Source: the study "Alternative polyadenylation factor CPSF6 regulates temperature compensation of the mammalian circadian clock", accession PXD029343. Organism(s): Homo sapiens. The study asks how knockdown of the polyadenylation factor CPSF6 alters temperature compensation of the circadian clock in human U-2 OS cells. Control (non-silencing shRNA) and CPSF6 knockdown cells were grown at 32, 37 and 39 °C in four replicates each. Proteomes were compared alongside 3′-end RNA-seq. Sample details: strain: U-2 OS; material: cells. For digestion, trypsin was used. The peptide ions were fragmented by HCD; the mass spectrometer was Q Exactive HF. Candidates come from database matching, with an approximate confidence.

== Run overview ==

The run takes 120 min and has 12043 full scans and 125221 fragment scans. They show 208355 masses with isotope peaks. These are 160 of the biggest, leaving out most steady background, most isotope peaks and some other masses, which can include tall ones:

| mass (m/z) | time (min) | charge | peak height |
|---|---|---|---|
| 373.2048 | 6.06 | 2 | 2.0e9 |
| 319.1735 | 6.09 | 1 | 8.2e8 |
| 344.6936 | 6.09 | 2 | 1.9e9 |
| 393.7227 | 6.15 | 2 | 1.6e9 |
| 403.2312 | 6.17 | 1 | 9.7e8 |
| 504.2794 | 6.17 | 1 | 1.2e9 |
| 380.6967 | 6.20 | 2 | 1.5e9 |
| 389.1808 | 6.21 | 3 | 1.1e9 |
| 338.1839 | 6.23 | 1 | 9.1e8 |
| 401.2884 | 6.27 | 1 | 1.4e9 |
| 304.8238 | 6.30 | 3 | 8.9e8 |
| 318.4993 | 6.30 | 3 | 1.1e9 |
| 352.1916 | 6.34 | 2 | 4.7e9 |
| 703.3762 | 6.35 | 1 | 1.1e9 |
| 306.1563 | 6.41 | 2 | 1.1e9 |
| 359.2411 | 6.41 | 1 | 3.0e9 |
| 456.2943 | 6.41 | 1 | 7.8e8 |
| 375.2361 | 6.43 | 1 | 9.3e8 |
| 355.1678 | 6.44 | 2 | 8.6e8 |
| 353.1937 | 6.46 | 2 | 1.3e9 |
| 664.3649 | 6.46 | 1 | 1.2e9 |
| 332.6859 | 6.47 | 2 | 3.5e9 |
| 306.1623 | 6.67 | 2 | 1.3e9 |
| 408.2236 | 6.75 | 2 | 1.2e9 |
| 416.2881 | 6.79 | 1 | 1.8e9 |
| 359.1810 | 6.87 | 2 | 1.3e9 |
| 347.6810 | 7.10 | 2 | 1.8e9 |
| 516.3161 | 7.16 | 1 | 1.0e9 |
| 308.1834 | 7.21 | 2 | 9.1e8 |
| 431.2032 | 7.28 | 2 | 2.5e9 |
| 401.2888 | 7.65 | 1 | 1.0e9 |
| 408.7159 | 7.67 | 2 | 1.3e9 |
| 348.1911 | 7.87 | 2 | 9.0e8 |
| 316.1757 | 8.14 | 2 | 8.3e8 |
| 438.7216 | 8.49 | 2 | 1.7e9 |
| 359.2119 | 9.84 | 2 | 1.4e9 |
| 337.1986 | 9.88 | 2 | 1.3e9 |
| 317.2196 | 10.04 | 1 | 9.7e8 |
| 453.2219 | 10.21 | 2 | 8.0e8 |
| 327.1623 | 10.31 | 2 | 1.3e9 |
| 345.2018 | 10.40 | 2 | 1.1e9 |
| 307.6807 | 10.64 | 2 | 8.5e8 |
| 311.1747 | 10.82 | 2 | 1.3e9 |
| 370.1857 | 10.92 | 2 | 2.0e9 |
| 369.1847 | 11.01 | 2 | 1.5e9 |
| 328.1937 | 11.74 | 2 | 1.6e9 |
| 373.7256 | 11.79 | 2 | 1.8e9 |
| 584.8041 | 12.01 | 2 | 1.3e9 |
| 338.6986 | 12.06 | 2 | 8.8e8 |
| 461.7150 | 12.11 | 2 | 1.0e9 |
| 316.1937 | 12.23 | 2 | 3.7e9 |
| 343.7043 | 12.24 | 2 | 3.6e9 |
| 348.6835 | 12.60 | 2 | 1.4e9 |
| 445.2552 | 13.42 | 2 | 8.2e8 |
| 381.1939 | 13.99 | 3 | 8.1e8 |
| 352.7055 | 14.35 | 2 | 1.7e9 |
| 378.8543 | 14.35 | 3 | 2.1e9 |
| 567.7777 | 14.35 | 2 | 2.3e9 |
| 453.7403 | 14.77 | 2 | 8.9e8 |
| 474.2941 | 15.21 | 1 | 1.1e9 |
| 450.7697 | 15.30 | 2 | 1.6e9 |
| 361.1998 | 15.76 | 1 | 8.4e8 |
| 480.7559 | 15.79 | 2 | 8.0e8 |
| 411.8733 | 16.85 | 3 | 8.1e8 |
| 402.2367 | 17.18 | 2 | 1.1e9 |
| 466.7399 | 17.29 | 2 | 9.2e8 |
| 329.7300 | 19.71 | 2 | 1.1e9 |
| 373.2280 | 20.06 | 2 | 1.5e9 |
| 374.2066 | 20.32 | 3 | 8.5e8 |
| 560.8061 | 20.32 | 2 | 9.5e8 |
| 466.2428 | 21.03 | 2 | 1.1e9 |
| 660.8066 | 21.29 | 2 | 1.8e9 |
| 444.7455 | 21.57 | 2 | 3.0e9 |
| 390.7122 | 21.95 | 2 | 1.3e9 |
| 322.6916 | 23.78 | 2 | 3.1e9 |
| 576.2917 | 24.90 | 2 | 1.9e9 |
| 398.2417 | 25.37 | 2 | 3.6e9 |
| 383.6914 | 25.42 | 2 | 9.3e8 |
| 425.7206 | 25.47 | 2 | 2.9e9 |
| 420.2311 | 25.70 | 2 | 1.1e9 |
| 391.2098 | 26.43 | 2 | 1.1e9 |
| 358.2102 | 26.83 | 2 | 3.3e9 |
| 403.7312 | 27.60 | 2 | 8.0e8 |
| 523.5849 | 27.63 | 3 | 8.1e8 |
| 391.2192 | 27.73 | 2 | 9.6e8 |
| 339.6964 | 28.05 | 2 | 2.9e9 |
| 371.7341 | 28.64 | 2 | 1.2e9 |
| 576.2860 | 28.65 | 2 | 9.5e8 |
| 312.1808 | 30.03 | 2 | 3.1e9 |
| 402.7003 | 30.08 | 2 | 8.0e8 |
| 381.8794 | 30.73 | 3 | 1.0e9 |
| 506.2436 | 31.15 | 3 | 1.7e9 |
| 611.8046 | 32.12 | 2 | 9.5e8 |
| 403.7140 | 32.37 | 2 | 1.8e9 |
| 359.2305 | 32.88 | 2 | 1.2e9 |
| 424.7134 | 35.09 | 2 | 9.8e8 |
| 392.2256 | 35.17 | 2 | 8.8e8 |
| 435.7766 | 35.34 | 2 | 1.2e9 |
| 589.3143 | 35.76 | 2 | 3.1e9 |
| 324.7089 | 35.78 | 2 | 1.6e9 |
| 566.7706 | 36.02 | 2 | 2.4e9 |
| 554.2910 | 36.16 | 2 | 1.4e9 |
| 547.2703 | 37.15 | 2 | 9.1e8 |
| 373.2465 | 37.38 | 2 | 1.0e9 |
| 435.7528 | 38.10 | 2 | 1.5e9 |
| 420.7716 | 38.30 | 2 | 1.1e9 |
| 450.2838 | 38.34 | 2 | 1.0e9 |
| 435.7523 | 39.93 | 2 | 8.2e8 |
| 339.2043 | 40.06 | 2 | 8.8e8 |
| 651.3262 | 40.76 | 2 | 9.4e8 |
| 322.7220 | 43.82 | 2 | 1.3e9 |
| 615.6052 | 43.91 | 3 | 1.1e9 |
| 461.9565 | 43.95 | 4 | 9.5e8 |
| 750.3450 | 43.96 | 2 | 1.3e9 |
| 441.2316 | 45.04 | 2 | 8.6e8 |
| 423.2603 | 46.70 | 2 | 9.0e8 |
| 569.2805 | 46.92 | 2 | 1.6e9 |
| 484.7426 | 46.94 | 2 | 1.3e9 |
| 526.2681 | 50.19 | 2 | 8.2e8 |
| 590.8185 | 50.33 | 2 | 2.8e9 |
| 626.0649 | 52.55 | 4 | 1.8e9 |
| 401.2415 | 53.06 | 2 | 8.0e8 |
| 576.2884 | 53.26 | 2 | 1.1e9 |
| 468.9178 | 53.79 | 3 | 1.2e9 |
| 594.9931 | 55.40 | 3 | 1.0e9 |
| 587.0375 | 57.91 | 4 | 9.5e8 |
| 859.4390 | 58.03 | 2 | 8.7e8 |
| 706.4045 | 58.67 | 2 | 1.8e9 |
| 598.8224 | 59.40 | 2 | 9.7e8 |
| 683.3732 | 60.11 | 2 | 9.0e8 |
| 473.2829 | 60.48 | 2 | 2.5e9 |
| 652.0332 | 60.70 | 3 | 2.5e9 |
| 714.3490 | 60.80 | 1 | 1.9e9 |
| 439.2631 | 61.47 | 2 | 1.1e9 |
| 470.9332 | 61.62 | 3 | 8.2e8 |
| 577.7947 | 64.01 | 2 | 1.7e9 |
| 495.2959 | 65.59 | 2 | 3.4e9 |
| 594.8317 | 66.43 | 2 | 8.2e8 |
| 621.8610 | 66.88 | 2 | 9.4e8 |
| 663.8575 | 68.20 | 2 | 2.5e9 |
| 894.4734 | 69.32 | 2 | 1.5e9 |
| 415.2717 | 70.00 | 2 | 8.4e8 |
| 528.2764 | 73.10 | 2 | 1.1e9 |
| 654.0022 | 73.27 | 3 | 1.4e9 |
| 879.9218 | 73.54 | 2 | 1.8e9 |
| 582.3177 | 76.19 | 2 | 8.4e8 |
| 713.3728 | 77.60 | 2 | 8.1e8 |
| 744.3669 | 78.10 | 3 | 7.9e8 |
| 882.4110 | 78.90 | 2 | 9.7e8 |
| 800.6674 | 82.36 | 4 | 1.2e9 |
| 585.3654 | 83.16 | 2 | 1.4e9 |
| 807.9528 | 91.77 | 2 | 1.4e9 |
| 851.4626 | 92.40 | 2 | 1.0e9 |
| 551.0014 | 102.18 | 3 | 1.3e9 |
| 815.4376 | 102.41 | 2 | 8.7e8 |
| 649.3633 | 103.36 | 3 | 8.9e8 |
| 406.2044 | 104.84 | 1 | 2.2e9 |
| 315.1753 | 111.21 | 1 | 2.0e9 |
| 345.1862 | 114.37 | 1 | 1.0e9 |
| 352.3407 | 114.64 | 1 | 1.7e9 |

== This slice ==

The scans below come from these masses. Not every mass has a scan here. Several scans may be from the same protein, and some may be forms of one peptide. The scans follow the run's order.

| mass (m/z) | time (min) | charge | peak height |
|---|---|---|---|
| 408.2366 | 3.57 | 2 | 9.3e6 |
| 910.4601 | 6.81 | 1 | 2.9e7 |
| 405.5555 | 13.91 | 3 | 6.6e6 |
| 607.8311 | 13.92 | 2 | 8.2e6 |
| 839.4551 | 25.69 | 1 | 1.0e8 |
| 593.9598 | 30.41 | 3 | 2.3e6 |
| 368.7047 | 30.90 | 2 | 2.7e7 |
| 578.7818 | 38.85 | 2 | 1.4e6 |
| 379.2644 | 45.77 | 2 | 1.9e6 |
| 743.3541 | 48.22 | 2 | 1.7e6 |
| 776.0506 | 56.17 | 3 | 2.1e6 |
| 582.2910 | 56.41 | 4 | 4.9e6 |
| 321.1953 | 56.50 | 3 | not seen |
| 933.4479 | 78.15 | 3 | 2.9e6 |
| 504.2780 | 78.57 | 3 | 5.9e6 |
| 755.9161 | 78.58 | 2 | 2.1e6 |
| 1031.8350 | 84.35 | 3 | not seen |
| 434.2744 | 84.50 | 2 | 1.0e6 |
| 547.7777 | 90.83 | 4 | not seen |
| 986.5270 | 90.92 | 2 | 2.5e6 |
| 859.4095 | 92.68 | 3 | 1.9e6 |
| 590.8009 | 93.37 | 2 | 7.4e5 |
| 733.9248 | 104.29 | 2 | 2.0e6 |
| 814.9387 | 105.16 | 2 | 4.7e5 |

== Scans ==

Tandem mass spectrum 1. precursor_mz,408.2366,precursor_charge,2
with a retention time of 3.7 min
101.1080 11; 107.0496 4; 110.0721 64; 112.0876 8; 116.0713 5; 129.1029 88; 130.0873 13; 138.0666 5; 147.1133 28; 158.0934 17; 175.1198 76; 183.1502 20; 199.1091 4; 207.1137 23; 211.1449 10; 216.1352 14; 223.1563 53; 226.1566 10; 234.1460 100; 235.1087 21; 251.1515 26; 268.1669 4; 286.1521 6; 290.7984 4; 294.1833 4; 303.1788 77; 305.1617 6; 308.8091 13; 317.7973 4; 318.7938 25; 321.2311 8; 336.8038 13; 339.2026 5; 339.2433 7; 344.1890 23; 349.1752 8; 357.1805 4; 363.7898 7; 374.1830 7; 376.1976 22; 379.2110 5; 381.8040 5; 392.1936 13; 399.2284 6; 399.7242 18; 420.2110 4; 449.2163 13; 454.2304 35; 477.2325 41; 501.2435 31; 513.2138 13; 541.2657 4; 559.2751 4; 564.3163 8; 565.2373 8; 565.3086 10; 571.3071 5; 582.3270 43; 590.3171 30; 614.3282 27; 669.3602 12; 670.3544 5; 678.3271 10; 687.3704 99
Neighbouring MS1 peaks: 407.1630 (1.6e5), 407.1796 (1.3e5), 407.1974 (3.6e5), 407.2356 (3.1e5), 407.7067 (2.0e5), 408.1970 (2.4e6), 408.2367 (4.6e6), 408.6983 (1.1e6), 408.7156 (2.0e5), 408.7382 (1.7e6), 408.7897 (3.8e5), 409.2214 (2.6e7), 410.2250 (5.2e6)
Candidate: KPIGADSK (prob. 99%)
Identified fragments: a1 = 101.11; y1-H2O = 129.10; y1-NH3 = 130.09; y1 = 147.11; y2-H2O = 216.14; b2 = 226.16; y2 = 234.15; internal PIG = 268.17; b3-H2O = 321.23; internal PIGA = 339.20; b3 = 339.24; y7^2 = 344.19; y3 = 349.18; internal IGAD = 357.18; prec-H2O^2 = 399.23; prec-NH3^2 = 399.72; y4 = 420.21; internal PIGAD = 454.23; y5 = 477.23; internal PIGADS = 541.27; b6-H2O = 564.32; b6 = 582.33; y6 = 590.32; b7 = 669.36; y7 = 687.37

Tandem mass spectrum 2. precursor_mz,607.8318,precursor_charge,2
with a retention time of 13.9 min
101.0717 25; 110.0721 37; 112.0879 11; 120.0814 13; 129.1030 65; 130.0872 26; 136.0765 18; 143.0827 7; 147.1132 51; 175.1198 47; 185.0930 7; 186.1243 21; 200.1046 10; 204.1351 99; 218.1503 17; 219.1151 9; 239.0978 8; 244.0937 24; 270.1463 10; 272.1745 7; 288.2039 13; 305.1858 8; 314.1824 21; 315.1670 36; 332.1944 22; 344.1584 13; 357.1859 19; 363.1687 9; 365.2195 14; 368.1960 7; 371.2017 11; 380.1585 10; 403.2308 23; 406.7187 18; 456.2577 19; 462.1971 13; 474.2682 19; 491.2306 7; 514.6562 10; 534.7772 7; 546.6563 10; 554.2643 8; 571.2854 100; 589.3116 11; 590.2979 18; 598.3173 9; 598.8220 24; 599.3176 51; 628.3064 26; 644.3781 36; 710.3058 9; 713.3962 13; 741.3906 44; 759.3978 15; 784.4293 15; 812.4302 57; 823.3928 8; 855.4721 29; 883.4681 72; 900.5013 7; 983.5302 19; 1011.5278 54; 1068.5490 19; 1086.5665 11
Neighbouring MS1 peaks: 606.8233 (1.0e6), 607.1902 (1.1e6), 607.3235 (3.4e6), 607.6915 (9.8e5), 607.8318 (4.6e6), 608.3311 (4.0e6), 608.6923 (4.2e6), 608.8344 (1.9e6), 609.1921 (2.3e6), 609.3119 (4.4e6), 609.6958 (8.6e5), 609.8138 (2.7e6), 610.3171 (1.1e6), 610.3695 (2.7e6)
Candidate: RAEVN(+0.98)GLAAQGK (prob. 99%)
Identified fragments: Imm-Q = 101.07; Imm-R-NH3 = 112.09; y1-H2O = 129.10; y1-NH3 = 130.09; internal AA = 143.08; y1 = 147.11; y2-H2O = 186.12; internal AQ = 200.10; y2 = 204.14; y3-H2O = 314.18; y3-NH3 = 315.17; y3 = 332.19; b3 = 357.19; b7^2 = 371.20; y4 = 403.23; b8^2 = 406.72; b4 = 456.26; y5 = 474.27; b11^2 = 534.78; b5-NH3 = 554.26; b5 = 571.29; prec-H2O^2 = 598.82; prec-NH3^2 = 599.32; b6 = 628.31; y7 = 644.38; a7 = 713.40; b7 = 741.39; y8 = 759.40; a8 = 784.43; b8 = 812.43; a9 = 855.47; b9 = 883.47; a10 = 983.53; b10 = 1011.53; b11 = 1068.55

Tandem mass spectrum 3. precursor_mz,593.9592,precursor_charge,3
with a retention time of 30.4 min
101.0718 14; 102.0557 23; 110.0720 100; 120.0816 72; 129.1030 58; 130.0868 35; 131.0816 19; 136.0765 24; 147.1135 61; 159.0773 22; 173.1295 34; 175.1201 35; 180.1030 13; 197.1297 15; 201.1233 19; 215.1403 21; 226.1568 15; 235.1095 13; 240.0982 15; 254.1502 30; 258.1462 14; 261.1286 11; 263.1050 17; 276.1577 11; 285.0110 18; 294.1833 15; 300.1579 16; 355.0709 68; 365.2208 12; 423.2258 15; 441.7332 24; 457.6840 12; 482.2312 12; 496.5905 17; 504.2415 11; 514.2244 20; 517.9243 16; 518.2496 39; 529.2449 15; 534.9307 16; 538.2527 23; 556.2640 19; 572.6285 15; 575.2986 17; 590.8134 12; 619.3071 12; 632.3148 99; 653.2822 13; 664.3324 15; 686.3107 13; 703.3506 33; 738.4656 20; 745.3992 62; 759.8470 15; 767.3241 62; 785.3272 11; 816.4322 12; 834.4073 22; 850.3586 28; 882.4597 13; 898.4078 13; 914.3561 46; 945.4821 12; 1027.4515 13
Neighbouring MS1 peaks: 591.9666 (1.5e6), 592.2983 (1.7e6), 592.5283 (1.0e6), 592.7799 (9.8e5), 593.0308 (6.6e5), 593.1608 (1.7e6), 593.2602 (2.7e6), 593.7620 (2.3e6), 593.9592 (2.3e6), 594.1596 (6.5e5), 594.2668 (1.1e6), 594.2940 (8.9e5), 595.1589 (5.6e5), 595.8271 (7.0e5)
Candidate: LN(+0.98)SHM(+15.99)NALHLGSQANR (prob. 95%)
Identified fragments: Imm-Q = 101.07; Imm-H = 110.07; y1 = 175.12; a2 = 201.12; internal LGS = 258.15; y8^2 = 441.73; y14^3 = 517.92; y15^3 = 556.26; prec-CH4SO^3 = 572.63; y5 = 575.30; y11^2 = 590.81; y6 = 632.31; y12^2 = 664.33; y7 = 745.40; b7-H2O = 767.32; b7 = 785.33; y8 = 882.46; b8 = 898.41

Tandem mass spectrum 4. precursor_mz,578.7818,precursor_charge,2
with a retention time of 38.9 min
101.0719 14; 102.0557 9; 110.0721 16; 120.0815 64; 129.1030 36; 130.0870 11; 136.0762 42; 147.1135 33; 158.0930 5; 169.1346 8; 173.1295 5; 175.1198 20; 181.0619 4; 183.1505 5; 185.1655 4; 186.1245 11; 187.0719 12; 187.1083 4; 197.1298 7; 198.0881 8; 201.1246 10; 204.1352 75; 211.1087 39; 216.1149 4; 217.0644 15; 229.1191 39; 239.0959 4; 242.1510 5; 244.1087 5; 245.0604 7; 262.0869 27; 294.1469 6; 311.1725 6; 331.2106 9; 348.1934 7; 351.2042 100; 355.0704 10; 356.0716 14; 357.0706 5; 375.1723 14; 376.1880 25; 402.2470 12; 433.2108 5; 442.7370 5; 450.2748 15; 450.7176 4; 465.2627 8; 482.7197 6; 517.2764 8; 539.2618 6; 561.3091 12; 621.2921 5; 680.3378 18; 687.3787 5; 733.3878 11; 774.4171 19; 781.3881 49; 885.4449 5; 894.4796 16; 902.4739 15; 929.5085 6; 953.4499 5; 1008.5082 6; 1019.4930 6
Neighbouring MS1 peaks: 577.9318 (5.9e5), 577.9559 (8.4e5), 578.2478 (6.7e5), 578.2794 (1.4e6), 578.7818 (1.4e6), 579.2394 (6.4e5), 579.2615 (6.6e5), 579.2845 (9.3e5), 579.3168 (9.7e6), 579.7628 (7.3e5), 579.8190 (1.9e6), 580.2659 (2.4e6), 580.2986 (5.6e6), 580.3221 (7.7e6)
Candidate: M(+15.99)NITYDNLR picked at isotope +1 (prob. 99%)
Identified fragments: Imm-Y = 136.08; y1-NH3 = 158.09; y1 = 175.12; b2-CH4SO = 198.09; b2-NH3 = 245.06; b2 = 262.09; b3-CH4SO = 311.17; b3 = 375.17; y3 = 402.25; y4 = 517.28; y5 = 680.34; y6 = 781.39; y7 = 894.48; y8 = 1008.51

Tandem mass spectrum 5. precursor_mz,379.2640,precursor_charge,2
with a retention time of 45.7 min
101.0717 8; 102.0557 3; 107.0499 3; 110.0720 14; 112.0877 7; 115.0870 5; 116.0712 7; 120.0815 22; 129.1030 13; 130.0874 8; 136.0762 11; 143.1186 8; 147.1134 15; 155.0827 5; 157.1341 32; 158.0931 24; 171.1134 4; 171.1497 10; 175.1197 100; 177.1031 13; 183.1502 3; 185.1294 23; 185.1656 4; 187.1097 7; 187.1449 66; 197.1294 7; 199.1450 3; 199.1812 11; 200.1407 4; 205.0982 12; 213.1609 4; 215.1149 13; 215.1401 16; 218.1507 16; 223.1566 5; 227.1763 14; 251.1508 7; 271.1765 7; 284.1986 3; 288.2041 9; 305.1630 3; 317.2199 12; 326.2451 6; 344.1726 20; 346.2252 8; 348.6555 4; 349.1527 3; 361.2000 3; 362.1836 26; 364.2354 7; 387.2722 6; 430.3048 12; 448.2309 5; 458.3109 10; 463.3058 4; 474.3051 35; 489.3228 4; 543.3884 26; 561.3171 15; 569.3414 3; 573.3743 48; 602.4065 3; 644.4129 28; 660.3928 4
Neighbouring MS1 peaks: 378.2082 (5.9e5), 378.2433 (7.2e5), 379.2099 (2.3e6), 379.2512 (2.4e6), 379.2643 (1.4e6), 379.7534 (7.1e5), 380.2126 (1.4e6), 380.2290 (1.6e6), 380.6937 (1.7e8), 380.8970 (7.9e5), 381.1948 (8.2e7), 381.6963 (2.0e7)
Candidate: TLILVAK (prob. 99%)
Identified fragments: y1-H2O = 129.10; y1-NH3 = 130.09; y1 = 147.11; a2 = 187.14; b2-H2O = 197.13; y2-H2O = 200.14; b2 = 215.14; y2 = 218.15; internal LVA = 284.20; y3 = 317.22; internal ILV = 326.25; y4 = 430.30; y5 = 543.39

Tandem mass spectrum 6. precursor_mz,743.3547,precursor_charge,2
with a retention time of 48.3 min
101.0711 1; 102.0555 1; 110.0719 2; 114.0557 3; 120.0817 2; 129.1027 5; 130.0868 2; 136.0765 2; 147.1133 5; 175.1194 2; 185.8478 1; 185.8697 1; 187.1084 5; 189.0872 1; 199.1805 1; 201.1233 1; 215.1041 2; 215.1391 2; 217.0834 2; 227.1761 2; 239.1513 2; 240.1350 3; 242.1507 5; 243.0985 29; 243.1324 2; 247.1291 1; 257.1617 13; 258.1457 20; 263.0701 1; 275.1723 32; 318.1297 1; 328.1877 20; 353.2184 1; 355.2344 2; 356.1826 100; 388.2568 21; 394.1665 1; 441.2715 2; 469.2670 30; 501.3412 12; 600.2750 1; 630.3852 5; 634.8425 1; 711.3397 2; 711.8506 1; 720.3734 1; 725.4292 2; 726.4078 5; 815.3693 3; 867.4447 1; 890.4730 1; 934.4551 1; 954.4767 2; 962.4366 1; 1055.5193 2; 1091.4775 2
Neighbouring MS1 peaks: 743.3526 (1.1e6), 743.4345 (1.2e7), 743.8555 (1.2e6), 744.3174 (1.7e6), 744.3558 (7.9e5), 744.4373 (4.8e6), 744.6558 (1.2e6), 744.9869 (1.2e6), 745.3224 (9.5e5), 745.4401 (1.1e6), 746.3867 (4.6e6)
Candidate: DVSETSFQNAM(+15.99)LK (prob. 90%)
Identified fragments: Imm-Q = 101.07; Imm-E = 102.06; Imm-F = 120.08; y1-H2O = 129.10; y1-NH3 = 130.09; y1 = 147.11; a2 = 187.11; b2 = 215.10; y6 = 720.37; y7 = 867.44; y8-CH4SO = 890.47; y8 = 954.48; y9 = 1055.52

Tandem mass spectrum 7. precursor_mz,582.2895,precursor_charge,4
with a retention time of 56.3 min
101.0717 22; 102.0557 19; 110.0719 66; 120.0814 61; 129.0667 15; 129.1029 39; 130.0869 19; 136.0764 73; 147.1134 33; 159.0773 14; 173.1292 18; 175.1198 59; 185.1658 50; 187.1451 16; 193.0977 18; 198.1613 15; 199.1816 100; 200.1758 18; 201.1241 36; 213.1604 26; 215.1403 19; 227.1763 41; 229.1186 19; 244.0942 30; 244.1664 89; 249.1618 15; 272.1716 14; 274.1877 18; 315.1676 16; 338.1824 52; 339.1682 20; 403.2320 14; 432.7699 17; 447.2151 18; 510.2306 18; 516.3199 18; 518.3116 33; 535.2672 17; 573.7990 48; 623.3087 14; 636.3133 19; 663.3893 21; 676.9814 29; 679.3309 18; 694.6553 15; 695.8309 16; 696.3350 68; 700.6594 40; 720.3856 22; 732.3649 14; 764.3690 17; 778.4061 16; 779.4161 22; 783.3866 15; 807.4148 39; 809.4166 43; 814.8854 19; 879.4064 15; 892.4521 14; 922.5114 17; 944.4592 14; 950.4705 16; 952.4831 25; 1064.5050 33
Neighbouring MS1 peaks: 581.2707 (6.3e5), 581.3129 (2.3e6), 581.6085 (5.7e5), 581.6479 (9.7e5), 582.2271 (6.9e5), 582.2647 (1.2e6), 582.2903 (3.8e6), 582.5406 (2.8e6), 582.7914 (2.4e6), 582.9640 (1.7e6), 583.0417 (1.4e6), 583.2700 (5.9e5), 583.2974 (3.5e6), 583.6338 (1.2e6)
Candidate: ILAGDVETHAEM(+15.99)VHSAFQAQR (prob. 99%)
Identified fragments: Imm-Q = 101.07; Imm-E = 102.06; Imm-H = 110.07; Imm-F = 120.08; y1 = 175.12; a2 = 199.18; b2 = 227.18; internal AGD = 244.09; y18^3 = 676.98; y12^2 = 695.83; y19^3 = 700.66; y6 = 720.39; y13-CH4SO^2 = 732.36; y13^2 = 764.37; y7 = 807.41; y14^2 = 814.89; y15^2 = 879.41

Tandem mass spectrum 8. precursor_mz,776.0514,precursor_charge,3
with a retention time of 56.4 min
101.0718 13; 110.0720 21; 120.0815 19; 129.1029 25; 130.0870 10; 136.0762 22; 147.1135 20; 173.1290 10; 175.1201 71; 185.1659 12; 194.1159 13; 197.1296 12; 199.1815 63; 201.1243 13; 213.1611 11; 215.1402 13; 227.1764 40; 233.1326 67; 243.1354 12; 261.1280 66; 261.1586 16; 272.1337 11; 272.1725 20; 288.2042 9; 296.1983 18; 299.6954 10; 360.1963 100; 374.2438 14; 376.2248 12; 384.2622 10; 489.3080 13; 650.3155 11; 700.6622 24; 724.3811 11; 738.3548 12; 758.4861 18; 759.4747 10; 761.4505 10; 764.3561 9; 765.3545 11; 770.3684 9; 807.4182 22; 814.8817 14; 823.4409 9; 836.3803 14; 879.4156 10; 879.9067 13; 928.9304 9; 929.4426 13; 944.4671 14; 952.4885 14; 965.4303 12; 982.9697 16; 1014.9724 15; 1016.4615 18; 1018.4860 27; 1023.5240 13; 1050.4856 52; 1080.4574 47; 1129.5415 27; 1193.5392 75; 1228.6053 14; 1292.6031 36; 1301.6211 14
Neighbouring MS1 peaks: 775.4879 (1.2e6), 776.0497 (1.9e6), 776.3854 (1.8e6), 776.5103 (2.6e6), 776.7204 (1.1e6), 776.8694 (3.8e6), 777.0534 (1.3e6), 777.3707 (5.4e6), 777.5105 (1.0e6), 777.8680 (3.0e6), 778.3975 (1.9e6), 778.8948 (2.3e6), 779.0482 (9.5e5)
Same neutral mass as scan 7, in a different charge state and at about the same time. Shared peaks include that scan's b2, y1, y7, y13^2, y14^2, y15^2 and y19^3.
Candidate: ILAGDVETHAEM(+15.99)VHSAFQAQR (prob. 90%)
Identified fragments: Imm-Q = 101.07; Imm-H = 110.07; Imm-F = 120.08; y1 = 175.12; a2 = 199.18; b2 = 227.18; y19^3 = 700.66; y20^3 = 738.35; y13^2 = 764.36; prec-NH3^3 = 770.37; y7 = 807.42; y14^2 = 814.88; y15^2 = 879.42; y16^2 = 928.93; y8 = 944.47; y18-CH4SO^2 = 982.97; y18^2 = 1014.97; y19-CH4SO^2 = 1018.49; y19^2 = 1050.49; y11-H2O = 1301.62

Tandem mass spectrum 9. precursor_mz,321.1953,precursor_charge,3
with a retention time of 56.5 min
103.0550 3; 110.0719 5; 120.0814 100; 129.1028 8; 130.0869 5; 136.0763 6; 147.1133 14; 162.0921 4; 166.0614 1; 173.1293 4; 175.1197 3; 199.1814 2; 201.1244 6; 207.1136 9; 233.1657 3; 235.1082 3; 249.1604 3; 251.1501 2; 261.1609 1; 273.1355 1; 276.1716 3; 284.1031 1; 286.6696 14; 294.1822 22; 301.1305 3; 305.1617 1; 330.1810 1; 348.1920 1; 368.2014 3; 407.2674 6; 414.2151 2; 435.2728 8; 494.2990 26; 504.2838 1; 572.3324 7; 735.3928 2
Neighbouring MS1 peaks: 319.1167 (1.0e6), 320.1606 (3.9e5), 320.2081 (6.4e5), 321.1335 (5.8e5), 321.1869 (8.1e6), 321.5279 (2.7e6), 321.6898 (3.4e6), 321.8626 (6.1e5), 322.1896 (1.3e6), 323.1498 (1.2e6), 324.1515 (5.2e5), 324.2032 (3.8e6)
Candidate: LLYHLFR (prob. 95%)
Identified fragments: Imm-H = 110.07; Imm-F = 120.08; Imm-Y = 136.08; y1 = 175.12; a2 = 199.18; internal LF-CO = 233.17; internal HL = 251.15; internal LF = 261.16; internal YH-CO = 273.14; y4^2 = 286.67; internal YH = 301.13; y2-NH3 = 305.16; y5^2 = 368.20; internal LYH = 414.22; y3 = 435.27; y4 = 572.33; y5 = 735.39

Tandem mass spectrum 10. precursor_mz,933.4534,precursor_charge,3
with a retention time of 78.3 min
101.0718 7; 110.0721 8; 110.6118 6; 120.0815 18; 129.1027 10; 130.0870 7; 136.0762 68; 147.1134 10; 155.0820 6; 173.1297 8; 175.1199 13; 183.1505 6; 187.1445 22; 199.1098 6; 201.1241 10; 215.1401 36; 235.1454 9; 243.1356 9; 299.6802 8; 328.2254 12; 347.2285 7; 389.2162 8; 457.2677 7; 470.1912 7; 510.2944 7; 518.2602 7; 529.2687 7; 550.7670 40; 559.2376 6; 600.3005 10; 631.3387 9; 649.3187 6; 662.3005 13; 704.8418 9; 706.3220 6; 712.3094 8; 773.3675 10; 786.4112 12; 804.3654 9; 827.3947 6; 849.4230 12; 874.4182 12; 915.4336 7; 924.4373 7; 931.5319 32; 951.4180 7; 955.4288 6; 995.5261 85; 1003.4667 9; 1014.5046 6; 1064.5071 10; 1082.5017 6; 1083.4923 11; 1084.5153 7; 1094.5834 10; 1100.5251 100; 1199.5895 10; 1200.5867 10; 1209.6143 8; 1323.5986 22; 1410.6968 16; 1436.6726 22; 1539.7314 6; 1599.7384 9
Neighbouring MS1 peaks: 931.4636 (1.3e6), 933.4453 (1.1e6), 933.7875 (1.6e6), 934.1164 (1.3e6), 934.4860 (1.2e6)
Candidate: VTSTDHYFLSDGLYVPEDQLENQK (prob. 99%)
Identified fragments: Imm-Q = 101.07; Imm-H = 110.07; Imm-F = 120.08; y1-H2O = 129.10; y1-NH3 = 130.09; Imm-Y = 136.08; y1 = 147.11; a2 = 173.13; b2 = 201.12; internal LE-CO = 215.14; internal LE = 243.14; y3 = 389.22; internal PEDQ = 470.19; y4 = 518.26; y9^2 = 550.77; y10^2 = 600.30; y5 = 631.34; b12^2 = 662.30; b7 = 804.37; y7 = 874.42; b8 = 951.42; y8 = 1003.47; b9 = 1064.51; y9-H2O = 1082.50; y9-NH3 = 1083.49; b19^2 = 1084.52; y9 = 1100.53; y10 = 1199.59; y10+i = 1200.59; b12 = 1323.60; b13 = 1436.67; b14 = 1599.74

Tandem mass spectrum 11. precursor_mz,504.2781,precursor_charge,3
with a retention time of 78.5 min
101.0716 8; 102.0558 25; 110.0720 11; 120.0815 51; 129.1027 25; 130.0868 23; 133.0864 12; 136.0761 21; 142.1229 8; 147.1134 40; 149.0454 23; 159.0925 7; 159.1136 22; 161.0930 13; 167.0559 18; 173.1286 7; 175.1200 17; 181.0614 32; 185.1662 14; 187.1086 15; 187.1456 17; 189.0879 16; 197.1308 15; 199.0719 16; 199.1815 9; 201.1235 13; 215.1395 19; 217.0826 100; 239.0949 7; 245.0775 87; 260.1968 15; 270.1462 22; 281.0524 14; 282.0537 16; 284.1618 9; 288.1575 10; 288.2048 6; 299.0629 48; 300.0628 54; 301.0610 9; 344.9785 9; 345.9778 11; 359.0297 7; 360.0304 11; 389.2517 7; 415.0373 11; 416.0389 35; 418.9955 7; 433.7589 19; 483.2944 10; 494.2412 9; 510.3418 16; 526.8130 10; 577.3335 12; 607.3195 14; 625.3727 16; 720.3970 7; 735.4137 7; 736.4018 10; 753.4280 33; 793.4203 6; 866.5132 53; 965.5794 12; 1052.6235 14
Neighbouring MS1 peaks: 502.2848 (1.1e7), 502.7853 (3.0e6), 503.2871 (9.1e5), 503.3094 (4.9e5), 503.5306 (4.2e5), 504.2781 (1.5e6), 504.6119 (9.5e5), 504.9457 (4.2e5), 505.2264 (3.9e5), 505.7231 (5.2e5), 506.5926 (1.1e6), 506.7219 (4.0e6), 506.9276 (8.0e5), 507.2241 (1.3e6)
Candidate: DEITSVLQDHLIK (prob. 99%)
Identified fragments: Imm-Q = 101.07; Imm-E = 102.06; Imm-H = 110.07; y1-H2O = 129.10; y1-NH3 = 130.09; y1 = 147.11; internal SV-CO = 159.11; internal TS-CO = 161.09; internal SV = 187.11; y3^2 = 187.15; internal TS = 189.09; internal IT-H2O = 197.13; internal IT = 215.14; a2 = 217.08; b2 = 245.08; y2 = 260.20; internal TSV-H2O = 270.15; internal TSV = 288.16; y7^2 = 433.76; y8^2 = 483.29; internal LQDH = 494.24; y4 = 510.34; y9^2 = 526.81; y10^2 = 577.33; y5 = 625.37; y6-H2O = 735.41; y6-NH3 = 736.40; y6 = 753.43; y7 = 866.51; y8 = 965.58; y9 = 1052.62

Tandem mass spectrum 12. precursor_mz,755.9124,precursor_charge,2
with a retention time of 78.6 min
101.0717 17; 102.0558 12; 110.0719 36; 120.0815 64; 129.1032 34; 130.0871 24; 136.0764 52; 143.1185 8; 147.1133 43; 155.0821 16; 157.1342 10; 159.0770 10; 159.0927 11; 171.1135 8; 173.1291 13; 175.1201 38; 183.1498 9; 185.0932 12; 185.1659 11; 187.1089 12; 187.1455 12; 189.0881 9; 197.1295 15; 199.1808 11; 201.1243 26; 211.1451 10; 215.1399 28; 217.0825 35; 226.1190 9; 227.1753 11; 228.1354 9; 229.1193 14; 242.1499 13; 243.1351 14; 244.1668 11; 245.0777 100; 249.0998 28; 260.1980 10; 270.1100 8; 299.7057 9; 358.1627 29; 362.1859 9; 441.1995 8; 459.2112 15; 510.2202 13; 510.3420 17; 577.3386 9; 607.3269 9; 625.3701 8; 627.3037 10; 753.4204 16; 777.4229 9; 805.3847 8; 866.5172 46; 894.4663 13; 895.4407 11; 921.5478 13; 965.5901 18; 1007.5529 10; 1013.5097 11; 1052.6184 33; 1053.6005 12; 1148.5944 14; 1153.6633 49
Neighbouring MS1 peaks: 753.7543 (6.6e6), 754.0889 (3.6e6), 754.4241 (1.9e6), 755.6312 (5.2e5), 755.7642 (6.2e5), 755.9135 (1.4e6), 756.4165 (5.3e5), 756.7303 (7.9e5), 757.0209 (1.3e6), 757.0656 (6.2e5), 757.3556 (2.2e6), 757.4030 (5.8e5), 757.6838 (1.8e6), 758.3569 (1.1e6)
The same neutral mass as scan 11, at another charge and at about the same time. Shared peaks include scan 11's y1, y2, y4, y5, y7, y8, y9 and y10^2.
Candidate: DEITSVLQDHLIK (prob. 99%)
Identified fragments: Imm-Q = 101.07; Imm-E = 102.06; Imm-H = 110.07; y1-H2O = 129.10; y1-NH3 = 130.09; y1 = 147.11; internal SV = 187.11; internal IT-CO = 187.15; internal TS = 189.09; internal IT-H2O = 197.13; internal LI-CO = 199.18; internal IT = 215.14; a2 = 217.08; internal LI = 227.18; internal LQ = 242.15; internal EI = 243.14; b2 = 245.08; y2 = 260.20; b3 = 358.16; b4-H2O = 441.20; b4 = 459.21; y4 = 510.34; y10^2 = 577.34; y5 = 625.37; b6-H2O = 627.30; y7 = 866.52; y8 = 965.59; y9 = 1052.62; y10 = 1153.66

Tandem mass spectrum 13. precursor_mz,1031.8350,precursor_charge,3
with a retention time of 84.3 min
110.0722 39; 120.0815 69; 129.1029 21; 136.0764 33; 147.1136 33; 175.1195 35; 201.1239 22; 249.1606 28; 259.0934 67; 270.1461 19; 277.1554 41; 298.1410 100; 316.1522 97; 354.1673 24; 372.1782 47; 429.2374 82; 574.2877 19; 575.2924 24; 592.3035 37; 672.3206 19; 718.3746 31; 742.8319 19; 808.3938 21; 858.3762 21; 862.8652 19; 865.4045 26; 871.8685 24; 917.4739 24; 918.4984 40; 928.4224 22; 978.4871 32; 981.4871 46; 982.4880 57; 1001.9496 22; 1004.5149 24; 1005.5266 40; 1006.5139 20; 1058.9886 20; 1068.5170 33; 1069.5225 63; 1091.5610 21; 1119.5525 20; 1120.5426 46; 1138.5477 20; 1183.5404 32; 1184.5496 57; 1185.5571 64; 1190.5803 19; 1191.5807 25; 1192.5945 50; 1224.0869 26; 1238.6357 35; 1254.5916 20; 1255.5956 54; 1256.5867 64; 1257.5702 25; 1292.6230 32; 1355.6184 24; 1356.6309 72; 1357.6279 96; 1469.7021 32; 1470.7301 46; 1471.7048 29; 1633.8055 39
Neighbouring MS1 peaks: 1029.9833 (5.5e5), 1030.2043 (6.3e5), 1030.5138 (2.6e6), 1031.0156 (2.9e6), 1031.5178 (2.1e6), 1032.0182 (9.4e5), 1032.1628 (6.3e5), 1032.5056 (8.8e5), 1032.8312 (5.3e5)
Candidate: EELFQGDAFHQSDTHIFIIM(+15.99)GASGDLAK (prob. 90%)
Identified fragments: Imm-H = 110.07; Imm-F = 120.08; y1-H2O = 129.10; y1 = 147.11; y2-NH3 = 201.12; b2 = 259.09; b3-H2O = 354.17; b3 = 372.18; y4-NH3 = 429.24; y8 = 718.37; b15-H2O^2 = 862.87; y9 = 865.40; b15^2 = 871.87; b16^2 = 928.42; y10 = 978.49; b17^2 = 1001.95; y11 = 1091.56; y23^2 = 1224.09; y12 = 1238.64
Another precursor seems to contribute: DSIIYLTADSPNVM(+15.99)TTFR (2+), giving y1 = 175.12; b3 = 316.15; y8 = 981.49; y9 = 1068.52; y10 = 1183.54; y12 = 1355.62

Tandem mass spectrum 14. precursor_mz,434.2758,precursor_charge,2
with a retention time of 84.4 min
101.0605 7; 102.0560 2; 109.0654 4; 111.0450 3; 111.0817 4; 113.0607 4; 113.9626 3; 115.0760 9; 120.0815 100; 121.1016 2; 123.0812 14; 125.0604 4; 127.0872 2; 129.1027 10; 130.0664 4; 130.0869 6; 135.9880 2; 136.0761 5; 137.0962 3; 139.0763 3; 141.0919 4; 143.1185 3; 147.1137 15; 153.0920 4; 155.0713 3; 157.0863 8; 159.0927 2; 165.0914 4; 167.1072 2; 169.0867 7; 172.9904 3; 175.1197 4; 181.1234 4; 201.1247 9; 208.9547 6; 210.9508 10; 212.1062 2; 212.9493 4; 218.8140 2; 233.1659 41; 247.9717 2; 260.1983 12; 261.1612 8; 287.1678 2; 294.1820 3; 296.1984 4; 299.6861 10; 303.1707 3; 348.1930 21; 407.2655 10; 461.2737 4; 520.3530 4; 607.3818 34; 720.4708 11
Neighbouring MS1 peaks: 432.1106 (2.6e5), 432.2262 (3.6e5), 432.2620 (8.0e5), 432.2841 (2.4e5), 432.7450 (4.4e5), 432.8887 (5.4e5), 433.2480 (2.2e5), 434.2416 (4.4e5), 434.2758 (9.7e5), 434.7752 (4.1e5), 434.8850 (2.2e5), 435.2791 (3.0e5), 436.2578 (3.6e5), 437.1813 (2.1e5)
Candidate: FLSLFLK (prob. 55%); else FLSIFLK (prob. 30%)
Mass alone cannot separate the I and L versions.
Identified fragments, assuming the first: Imm-F = 120.08; y1-H2O = 129.10; y1-NH3 = 130.09; y1 = 147.11; internal LS = 201.12; a2 = 233.17; y2 = 260.20; b2 = 261.16; b3 = 348.19; y3 = 407.27; b4 = 461.27; y4 = 520.35; y5 = 607.38; y6 = 720.47

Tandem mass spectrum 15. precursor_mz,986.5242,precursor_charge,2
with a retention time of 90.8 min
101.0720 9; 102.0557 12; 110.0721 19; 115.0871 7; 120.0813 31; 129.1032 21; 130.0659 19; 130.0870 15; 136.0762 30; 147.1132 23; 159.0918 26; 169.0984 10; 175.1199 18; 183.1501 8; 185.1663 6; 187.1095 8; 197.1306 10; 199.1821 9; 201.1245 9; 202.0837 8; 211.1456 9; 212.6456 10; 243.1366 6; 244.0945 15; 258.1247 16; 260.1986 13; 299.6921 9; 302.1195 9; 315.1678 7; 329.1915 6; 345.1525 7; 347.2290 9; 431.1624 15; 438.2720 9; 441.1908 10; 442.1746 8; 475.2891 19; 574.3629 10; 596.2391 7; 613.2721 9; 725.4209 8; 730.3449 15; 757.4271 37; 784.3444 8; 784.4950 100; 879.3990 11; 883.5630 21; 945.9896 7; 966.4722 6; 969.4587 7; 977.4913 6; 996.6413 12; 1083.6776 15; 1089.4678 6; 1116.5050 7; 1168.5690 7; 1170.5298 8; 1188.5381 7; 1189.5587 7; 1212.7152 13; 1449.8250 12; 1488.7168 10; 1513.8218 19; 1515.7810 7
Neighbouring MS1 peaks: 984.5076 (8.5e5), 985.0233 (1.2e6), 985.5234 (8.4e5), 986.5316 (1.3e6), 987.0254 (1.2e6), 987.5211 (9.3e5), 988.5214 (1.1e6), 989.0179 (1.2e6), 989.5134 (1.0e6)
Candidate: WASNPGM(+15.99)ESLVPLVQSLK (prob. 99%)
Identified fragments: Imm-Q = 101.07; Imm-E = 102.06; y1-H2O = 129.10; y1-NH3 = 130.09; y1 = 147.11; Imm-W = 159.09; internal PL-CO = 183.15; internal VP = 197.13; internal SL = 201.12; internal SN = 202.08; internal PL = 211.15; b2 = 258.12; y2 = 260.20; internal PGM(+15.99) = 302.12; internal VQS = 315.17; b3 = 345.15; y3 = 347.23; internal PGM(+15.99)E = 431.16; internal PLVQ = 438.27; b4-H2O = 441.19; b4-NH3 = 442.17; y4 = 475.29; y5 = 574.36; b6 = 613.27; y14-CH4SO^2 = 725.42; y14^2 = 757.43; y7 = 784.50; y8 = 883.56; y9 = 996.64; y10 = 1083.68; b10 = 1089.47; b11-H2O = 1170.53; b11 = 1188.54; y11 = 1212.72; y14-CH4SO = 1449.83; y14 = 1513.82

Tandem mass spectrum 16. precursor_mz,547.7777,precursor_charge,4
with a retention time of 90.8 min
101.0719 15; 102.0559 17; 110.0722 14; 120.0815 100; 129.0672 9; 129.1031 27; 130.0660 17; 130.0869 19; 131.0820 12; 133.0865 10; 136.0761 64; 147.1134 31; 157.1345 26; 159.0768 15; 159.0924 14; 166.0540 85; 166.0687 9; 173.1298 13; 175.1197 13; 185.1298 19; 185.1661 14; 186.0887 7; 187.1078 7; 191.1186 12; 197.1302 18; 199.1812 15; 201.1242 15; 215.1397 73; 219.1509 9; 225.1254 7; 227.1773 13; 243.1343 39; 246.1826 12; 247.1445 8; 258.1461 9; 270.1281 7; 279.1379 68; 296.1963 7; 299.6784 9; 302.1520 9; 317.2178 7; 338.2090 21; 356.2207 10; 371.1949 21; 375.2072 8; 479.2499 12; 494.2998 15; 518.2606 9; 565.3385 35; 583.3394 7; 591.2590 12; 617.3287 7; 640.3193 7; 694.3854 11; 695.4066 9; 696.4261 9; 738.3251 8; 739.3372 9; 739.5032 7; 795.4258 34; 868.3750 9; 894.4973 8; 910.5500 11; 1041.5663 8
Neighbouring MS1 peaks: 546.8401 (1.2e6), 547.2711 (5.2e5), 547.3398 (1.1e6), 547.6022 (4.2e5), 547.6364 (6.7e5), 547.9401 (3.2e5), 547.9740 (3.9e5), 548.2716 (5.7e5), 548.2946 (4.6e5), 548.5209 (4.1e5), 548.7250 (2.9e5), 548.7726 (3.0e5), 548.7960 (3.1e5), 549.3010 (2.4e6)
Candidate: EIIELLFHKMTDDPMNNK (prob. 90%)
Identified fragments: a1 = 102.06; Imm-H = 110.07; Imm-F = 120.08; y1-H2O = 129.10; y1-NH3 = 130.09; y2^2 = 131.08; y1 = 147.11; a2 = 215.14; b2-H2O = 225.13; b2 = 243.13; y5^2 = 302.15; b3-H2O = 338.21; b3 = 356.22; y12^2 = 739.34

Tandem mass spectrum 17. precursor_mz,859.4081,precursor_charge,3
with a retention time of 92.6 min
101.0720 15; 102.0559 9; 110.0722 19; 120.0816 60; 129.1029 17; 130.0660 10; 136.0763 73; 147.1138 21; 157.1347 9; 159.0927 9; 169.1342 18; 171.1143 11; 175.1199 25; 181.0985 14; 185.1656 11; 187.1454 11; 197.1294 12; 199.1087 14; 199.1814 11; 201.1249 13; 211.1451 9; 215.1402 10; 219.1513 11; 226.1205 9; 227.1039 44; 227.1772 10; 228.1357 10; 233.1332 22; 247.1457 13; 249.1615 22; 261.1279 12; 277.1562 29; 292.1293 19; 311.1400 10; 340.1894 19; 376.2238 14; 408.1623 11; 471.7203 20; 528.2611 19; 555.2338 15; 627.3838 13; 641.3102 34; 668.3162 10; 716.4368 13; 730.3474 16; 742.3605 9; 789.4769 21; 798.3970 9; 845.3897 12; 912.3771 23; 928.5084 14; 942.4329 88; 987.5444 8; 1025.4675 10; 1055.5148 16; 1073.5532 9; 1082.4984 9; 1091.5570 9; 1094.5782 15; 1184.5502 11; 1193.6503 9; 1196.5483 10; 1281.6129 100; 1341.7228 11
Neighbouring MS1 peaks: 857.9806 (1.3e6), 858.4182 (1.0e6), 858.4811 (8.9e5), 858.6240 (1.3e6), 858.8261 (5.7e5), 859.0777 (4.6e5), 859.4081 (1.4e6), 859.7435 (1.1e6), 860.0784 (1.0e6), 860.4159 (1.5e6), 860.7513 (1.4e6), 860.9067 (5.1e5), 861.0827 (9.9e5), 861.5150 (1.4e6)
Candidate: M(+15.99)IM(+15.99)FLDELGNVPELPDTTEHSR (prob. 99%)
Identified fragments: Imm-E = 102.06; Imm-H = 110.07; Imm-F = 120.08; internal LG = 171.11; y1 = 175.12; b2-CH4SO = 197.13; internal PE-CO = 199.11; internal LP = 211.15; internal PE = 227.10; a2 = 233.13; b2 = 261.13; internal PEL = 340.19; b3 = 408.16; y8^2 = 471.72; y4 = 528.26; b4 = 555.23; y11^2 = 641.31; b5 = 668.32; y6 = 730.35; y7 = 845.39; b7 = 912.38; y8 = 942.43; b8 = 1025.47; y9 = 1055.51; b9 = 1082.50; y10 = 1184.55; b10 = 1196.55; y11 = 1281.61

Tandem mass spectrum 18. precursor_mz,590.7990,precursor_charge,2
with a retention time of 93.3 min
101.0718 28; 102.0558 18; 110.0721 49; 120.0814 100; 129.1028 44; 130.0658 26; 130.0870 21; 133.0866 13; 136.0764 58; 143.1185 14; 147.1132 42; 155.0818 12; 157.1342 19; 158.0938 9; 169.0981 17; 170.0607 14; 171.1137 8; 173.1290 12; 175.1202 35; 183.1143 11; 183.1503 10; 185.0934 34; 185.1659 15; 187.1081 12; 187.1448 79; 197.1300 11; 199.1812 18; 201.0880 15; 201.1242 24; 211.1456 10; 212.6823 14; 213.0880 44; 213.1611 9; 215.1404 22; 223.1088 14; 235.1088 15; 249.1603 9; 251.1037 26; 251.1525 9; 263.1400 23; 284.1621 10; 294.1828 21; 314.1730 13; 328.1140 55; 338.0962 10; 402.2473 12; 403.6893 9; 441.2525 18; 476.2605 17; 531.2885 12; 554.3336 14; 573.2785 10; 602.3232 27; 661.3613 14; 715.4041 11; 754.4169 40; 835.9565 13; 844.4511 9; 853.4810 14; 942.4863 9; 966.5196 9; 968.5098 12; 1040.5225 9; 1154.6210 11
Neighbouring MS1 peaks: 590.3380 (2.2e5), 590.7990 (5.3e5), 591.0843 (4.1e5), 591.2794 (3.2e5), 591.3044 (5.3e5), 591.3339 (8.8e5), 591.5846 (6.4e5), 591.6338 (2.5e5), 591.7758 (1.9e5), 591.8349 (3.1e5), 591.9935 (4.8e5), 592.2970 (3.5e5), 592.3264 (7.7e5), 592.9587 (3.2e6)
Candidate: DPDVAELFFK (prob. 99%)
Identified fragments: Imm-E = 102.06; Imm-F = 120.08; y1-H2O = 129.10; y1-NH3 = 130.09; y1 = 147.11; a2 = 185.09; b2 = 213.09; y2 = 294.18; internal AEL = 314.17; b3 = 328.11; y3 = 441.25; y4 = 554.33; y6 = 754.42; y7 = 853.48; y8 = 968.51

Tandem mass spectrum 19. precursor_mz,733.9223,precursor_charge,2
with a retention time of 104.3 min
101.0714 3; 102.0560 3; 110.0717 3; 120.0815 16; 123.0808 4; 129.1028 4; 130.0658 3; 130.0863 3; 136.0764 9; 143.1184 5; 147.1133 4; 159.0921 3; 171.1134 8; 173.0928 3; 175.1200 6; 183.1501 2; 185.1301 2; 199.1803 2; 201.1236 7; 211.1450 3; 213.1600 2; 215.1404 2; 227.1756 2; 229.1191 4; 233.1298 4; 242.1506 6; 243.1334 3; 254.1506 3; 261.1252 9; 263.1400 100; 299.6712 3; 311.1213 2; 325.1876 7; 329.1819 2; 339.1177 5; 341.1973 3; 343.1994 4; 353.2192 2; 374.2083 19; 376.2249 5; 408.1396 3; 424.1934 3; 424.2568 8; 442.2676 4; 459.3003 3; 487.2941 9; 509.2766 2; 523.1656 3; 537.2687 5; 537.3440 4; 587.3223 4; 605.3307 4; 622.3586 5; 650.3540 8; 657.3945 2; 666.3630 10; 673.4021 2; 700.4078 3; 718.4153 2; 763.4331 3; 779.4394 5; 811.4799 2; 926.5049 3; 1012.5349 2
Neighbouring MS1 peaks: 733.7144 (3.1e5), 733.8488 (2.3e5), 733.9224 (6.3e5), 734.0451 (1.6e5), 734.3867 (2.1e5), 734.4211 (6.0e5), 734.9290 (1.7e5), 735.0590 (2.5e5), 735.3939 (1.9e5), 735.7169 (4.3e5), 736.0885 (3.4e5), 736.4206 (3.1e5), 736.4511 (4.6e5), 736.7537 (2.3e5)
Candidate: GLATVIYPYLLPF (prob. 98%)
Identified fragments: Imm-F = 120.08; Imm-Y = 136.08; a2 = 143.12; b2 = 171.11; internal AT = 173.09; internal LP-CO = 183.15; internal LA = 185.13; internal LL-CO = 199.18; internal TV = 201.12; internal LP = 211.15; internal VI = 213.16; internal LL = 227.18; internal YP-CO = 233.13; b3 = 242.15; internal YP = 261.13; y2 = 263.14; b4-H2O = 325.19; b4 = 343.20; internal IYP = 374.21; y3 = 376.22; b5-H2O = 424.26; b5 = 442.27; internal PYLL = 487.29; internal IYPY = 537.27; b6-H2O = 537.34; b7-H2O = 700.41; b7 = 718.42

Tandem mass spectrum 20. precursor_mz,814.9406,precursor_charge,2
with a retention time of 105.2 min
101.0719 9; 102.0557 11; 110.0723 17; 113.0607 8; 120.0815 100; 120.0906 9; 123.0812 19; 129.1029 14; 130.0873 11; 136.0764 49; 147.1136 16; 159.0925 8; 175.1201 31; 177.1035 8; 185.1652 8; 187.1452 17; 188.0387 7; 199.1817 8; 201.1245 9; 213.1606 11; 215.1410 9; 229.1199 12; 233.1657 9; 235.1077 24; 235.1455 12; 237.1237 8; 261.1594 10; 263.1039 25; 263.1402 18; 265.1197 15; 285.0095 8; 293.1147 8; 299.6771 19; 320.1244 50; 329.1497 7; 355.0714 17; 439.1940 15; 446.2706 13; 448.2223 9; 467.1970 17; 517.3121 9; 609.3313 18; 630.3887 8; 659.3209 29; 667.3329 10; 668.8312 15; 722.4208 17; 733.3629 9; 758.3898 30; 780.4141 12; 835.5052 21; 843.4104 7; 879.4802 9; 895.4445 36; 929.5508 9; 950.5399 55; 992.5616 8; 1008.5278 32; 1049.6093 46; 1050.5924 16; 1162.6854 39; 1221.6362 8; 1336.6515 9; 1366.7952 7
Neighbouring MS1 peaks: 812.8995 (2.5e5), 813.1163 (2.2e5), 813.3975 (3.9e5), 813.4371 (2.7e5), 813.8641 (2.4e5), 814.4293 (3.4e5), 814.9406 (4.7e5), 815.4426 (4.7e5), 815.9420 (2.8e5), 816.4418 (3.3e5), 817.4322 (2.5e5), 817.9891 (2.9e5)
Candidate: DFGFLVDILYSALR (prob. 99%)
Identified fragments: Imm-F = 120.08; Imm-Y = 136.08; y1 = 175.12; internal LV-CO = 185.17; internal DI-CO = 201.12; internal LV = 213.16; internal DI = 229.12; internal FL-CO = 233.17; a2 = 235.11; internal FL = 261.16; b2 = 263.10; b3 = 320.12; y4 = 446.27; b4 = 467.20; y5 = 609.33; y6 = 722.42; y7 = 835.51; y8 = 950.54; y9 = 1049.61; y10 = 1162.69; y12 = 1366.80

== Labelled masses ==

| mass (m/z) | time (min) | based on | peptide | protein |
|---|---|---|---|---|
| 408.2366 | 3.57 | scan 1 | KPIGADSK | FHL1 (or a close relative) |
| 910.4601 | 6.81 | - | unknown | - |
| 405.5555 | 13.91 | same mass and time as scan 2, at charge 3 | RAEVN(+0.98)GLAAQGK | ALDOC |
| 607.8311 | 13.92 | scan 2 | RAEVN(+0.98)GLAAQGK | ALDOC |
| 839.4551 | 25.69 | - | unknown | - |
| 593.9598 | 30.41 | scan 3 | LN(+0.98)SHM(+15.99)NALHLGSQANR | G6PD |
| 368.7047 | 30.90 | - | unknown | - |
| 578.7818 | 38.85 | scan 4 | M(+15.99)NITYDNLR picked at isotope +1 | LTN1 |
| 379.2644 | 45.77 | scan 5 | TLILVAK | RASA1 |
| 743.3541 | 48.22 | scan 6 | DVSETSFQNAM(+15.99)LK | LTN1 |
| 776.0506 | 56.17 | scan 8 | ILAGDVETHAEM(+15.99)VHSAFQAQR | CAP2 |
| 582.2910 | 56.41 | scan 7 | ILAGDVETHAEM(+15.99)VHSAFQAQR | CAP2 |
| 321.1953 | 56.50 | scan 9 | LLYHLFR | LTN1 |
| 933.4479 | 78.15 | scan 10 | VTSTDHYFLSDGLYVPEDQLENQK | C5orf22 |
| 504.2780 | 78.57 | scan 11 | DEITSVLQDHLIK | LTN1 |
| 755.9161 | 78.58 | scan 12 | DEITSVLQDHLIK | LTN1 |
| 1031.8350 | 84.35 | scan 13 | EELFQGDAFHQSDTHIFIIM(+15.99)GASGDLAK | G6PD |
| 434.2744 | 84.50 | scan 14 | FLSLFLK (I or L uncertain) | LTN1 (or a close relative) |
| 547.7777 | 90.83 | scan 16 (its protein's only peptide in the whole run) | EIIELLFHKMTDDPMNNK | VAV2 (rests on one peptide) |
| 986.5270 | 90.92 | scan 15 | WASNPGM(+15.99)ESLVPLVQSLK | C5orf22 |
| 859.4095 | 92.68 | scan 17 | M(+15.99)IM(+15.99)FLDELGNVPELPDTTEHSR | RASA1 |
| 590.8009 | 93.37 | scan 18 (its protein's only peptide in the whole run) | DPDVAELFFK | TAOK2 (rests on one peptide) |
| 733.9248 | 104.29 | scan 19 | GLATVIYPYLLPF | LTN1 |
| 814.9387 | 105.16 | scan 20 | DFGFLVDILYSALR | LTN1 |

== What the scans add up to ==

- Scans 3 and 13: 2 peptides of Glucose-6-phosphate 1-dehydrogenase (G6PD, P11413). These scans cover residues 18-45 and 121-136 of its 515 residues.
- Scans 4, 6, 9, 11, 12, 14, 19 and 20: 7 peptides of E3 ubiquitin-protein ligase listerin (LTN1, O94822). These scans cover residues 188-200, 354-366, 677-690, 1057-1065, 1227-1233, 1332-1344 and 1512-1518 of its 1766 residues. 1 of the peptides could also come from a close relative.
- Scans 5 and 17: 2 peptides of Ras GTPase-activating protein 1 (RASA1, P20936). These scans cover residues 929-935 and 967-988 of its 1047 residues.
- Scans 10 and 15: 2 peptides of UPF0489 protein C5orf22 (C5orf22, Q49AR2). These scans cover residues 127-150 and 326-343 of its 442 residues.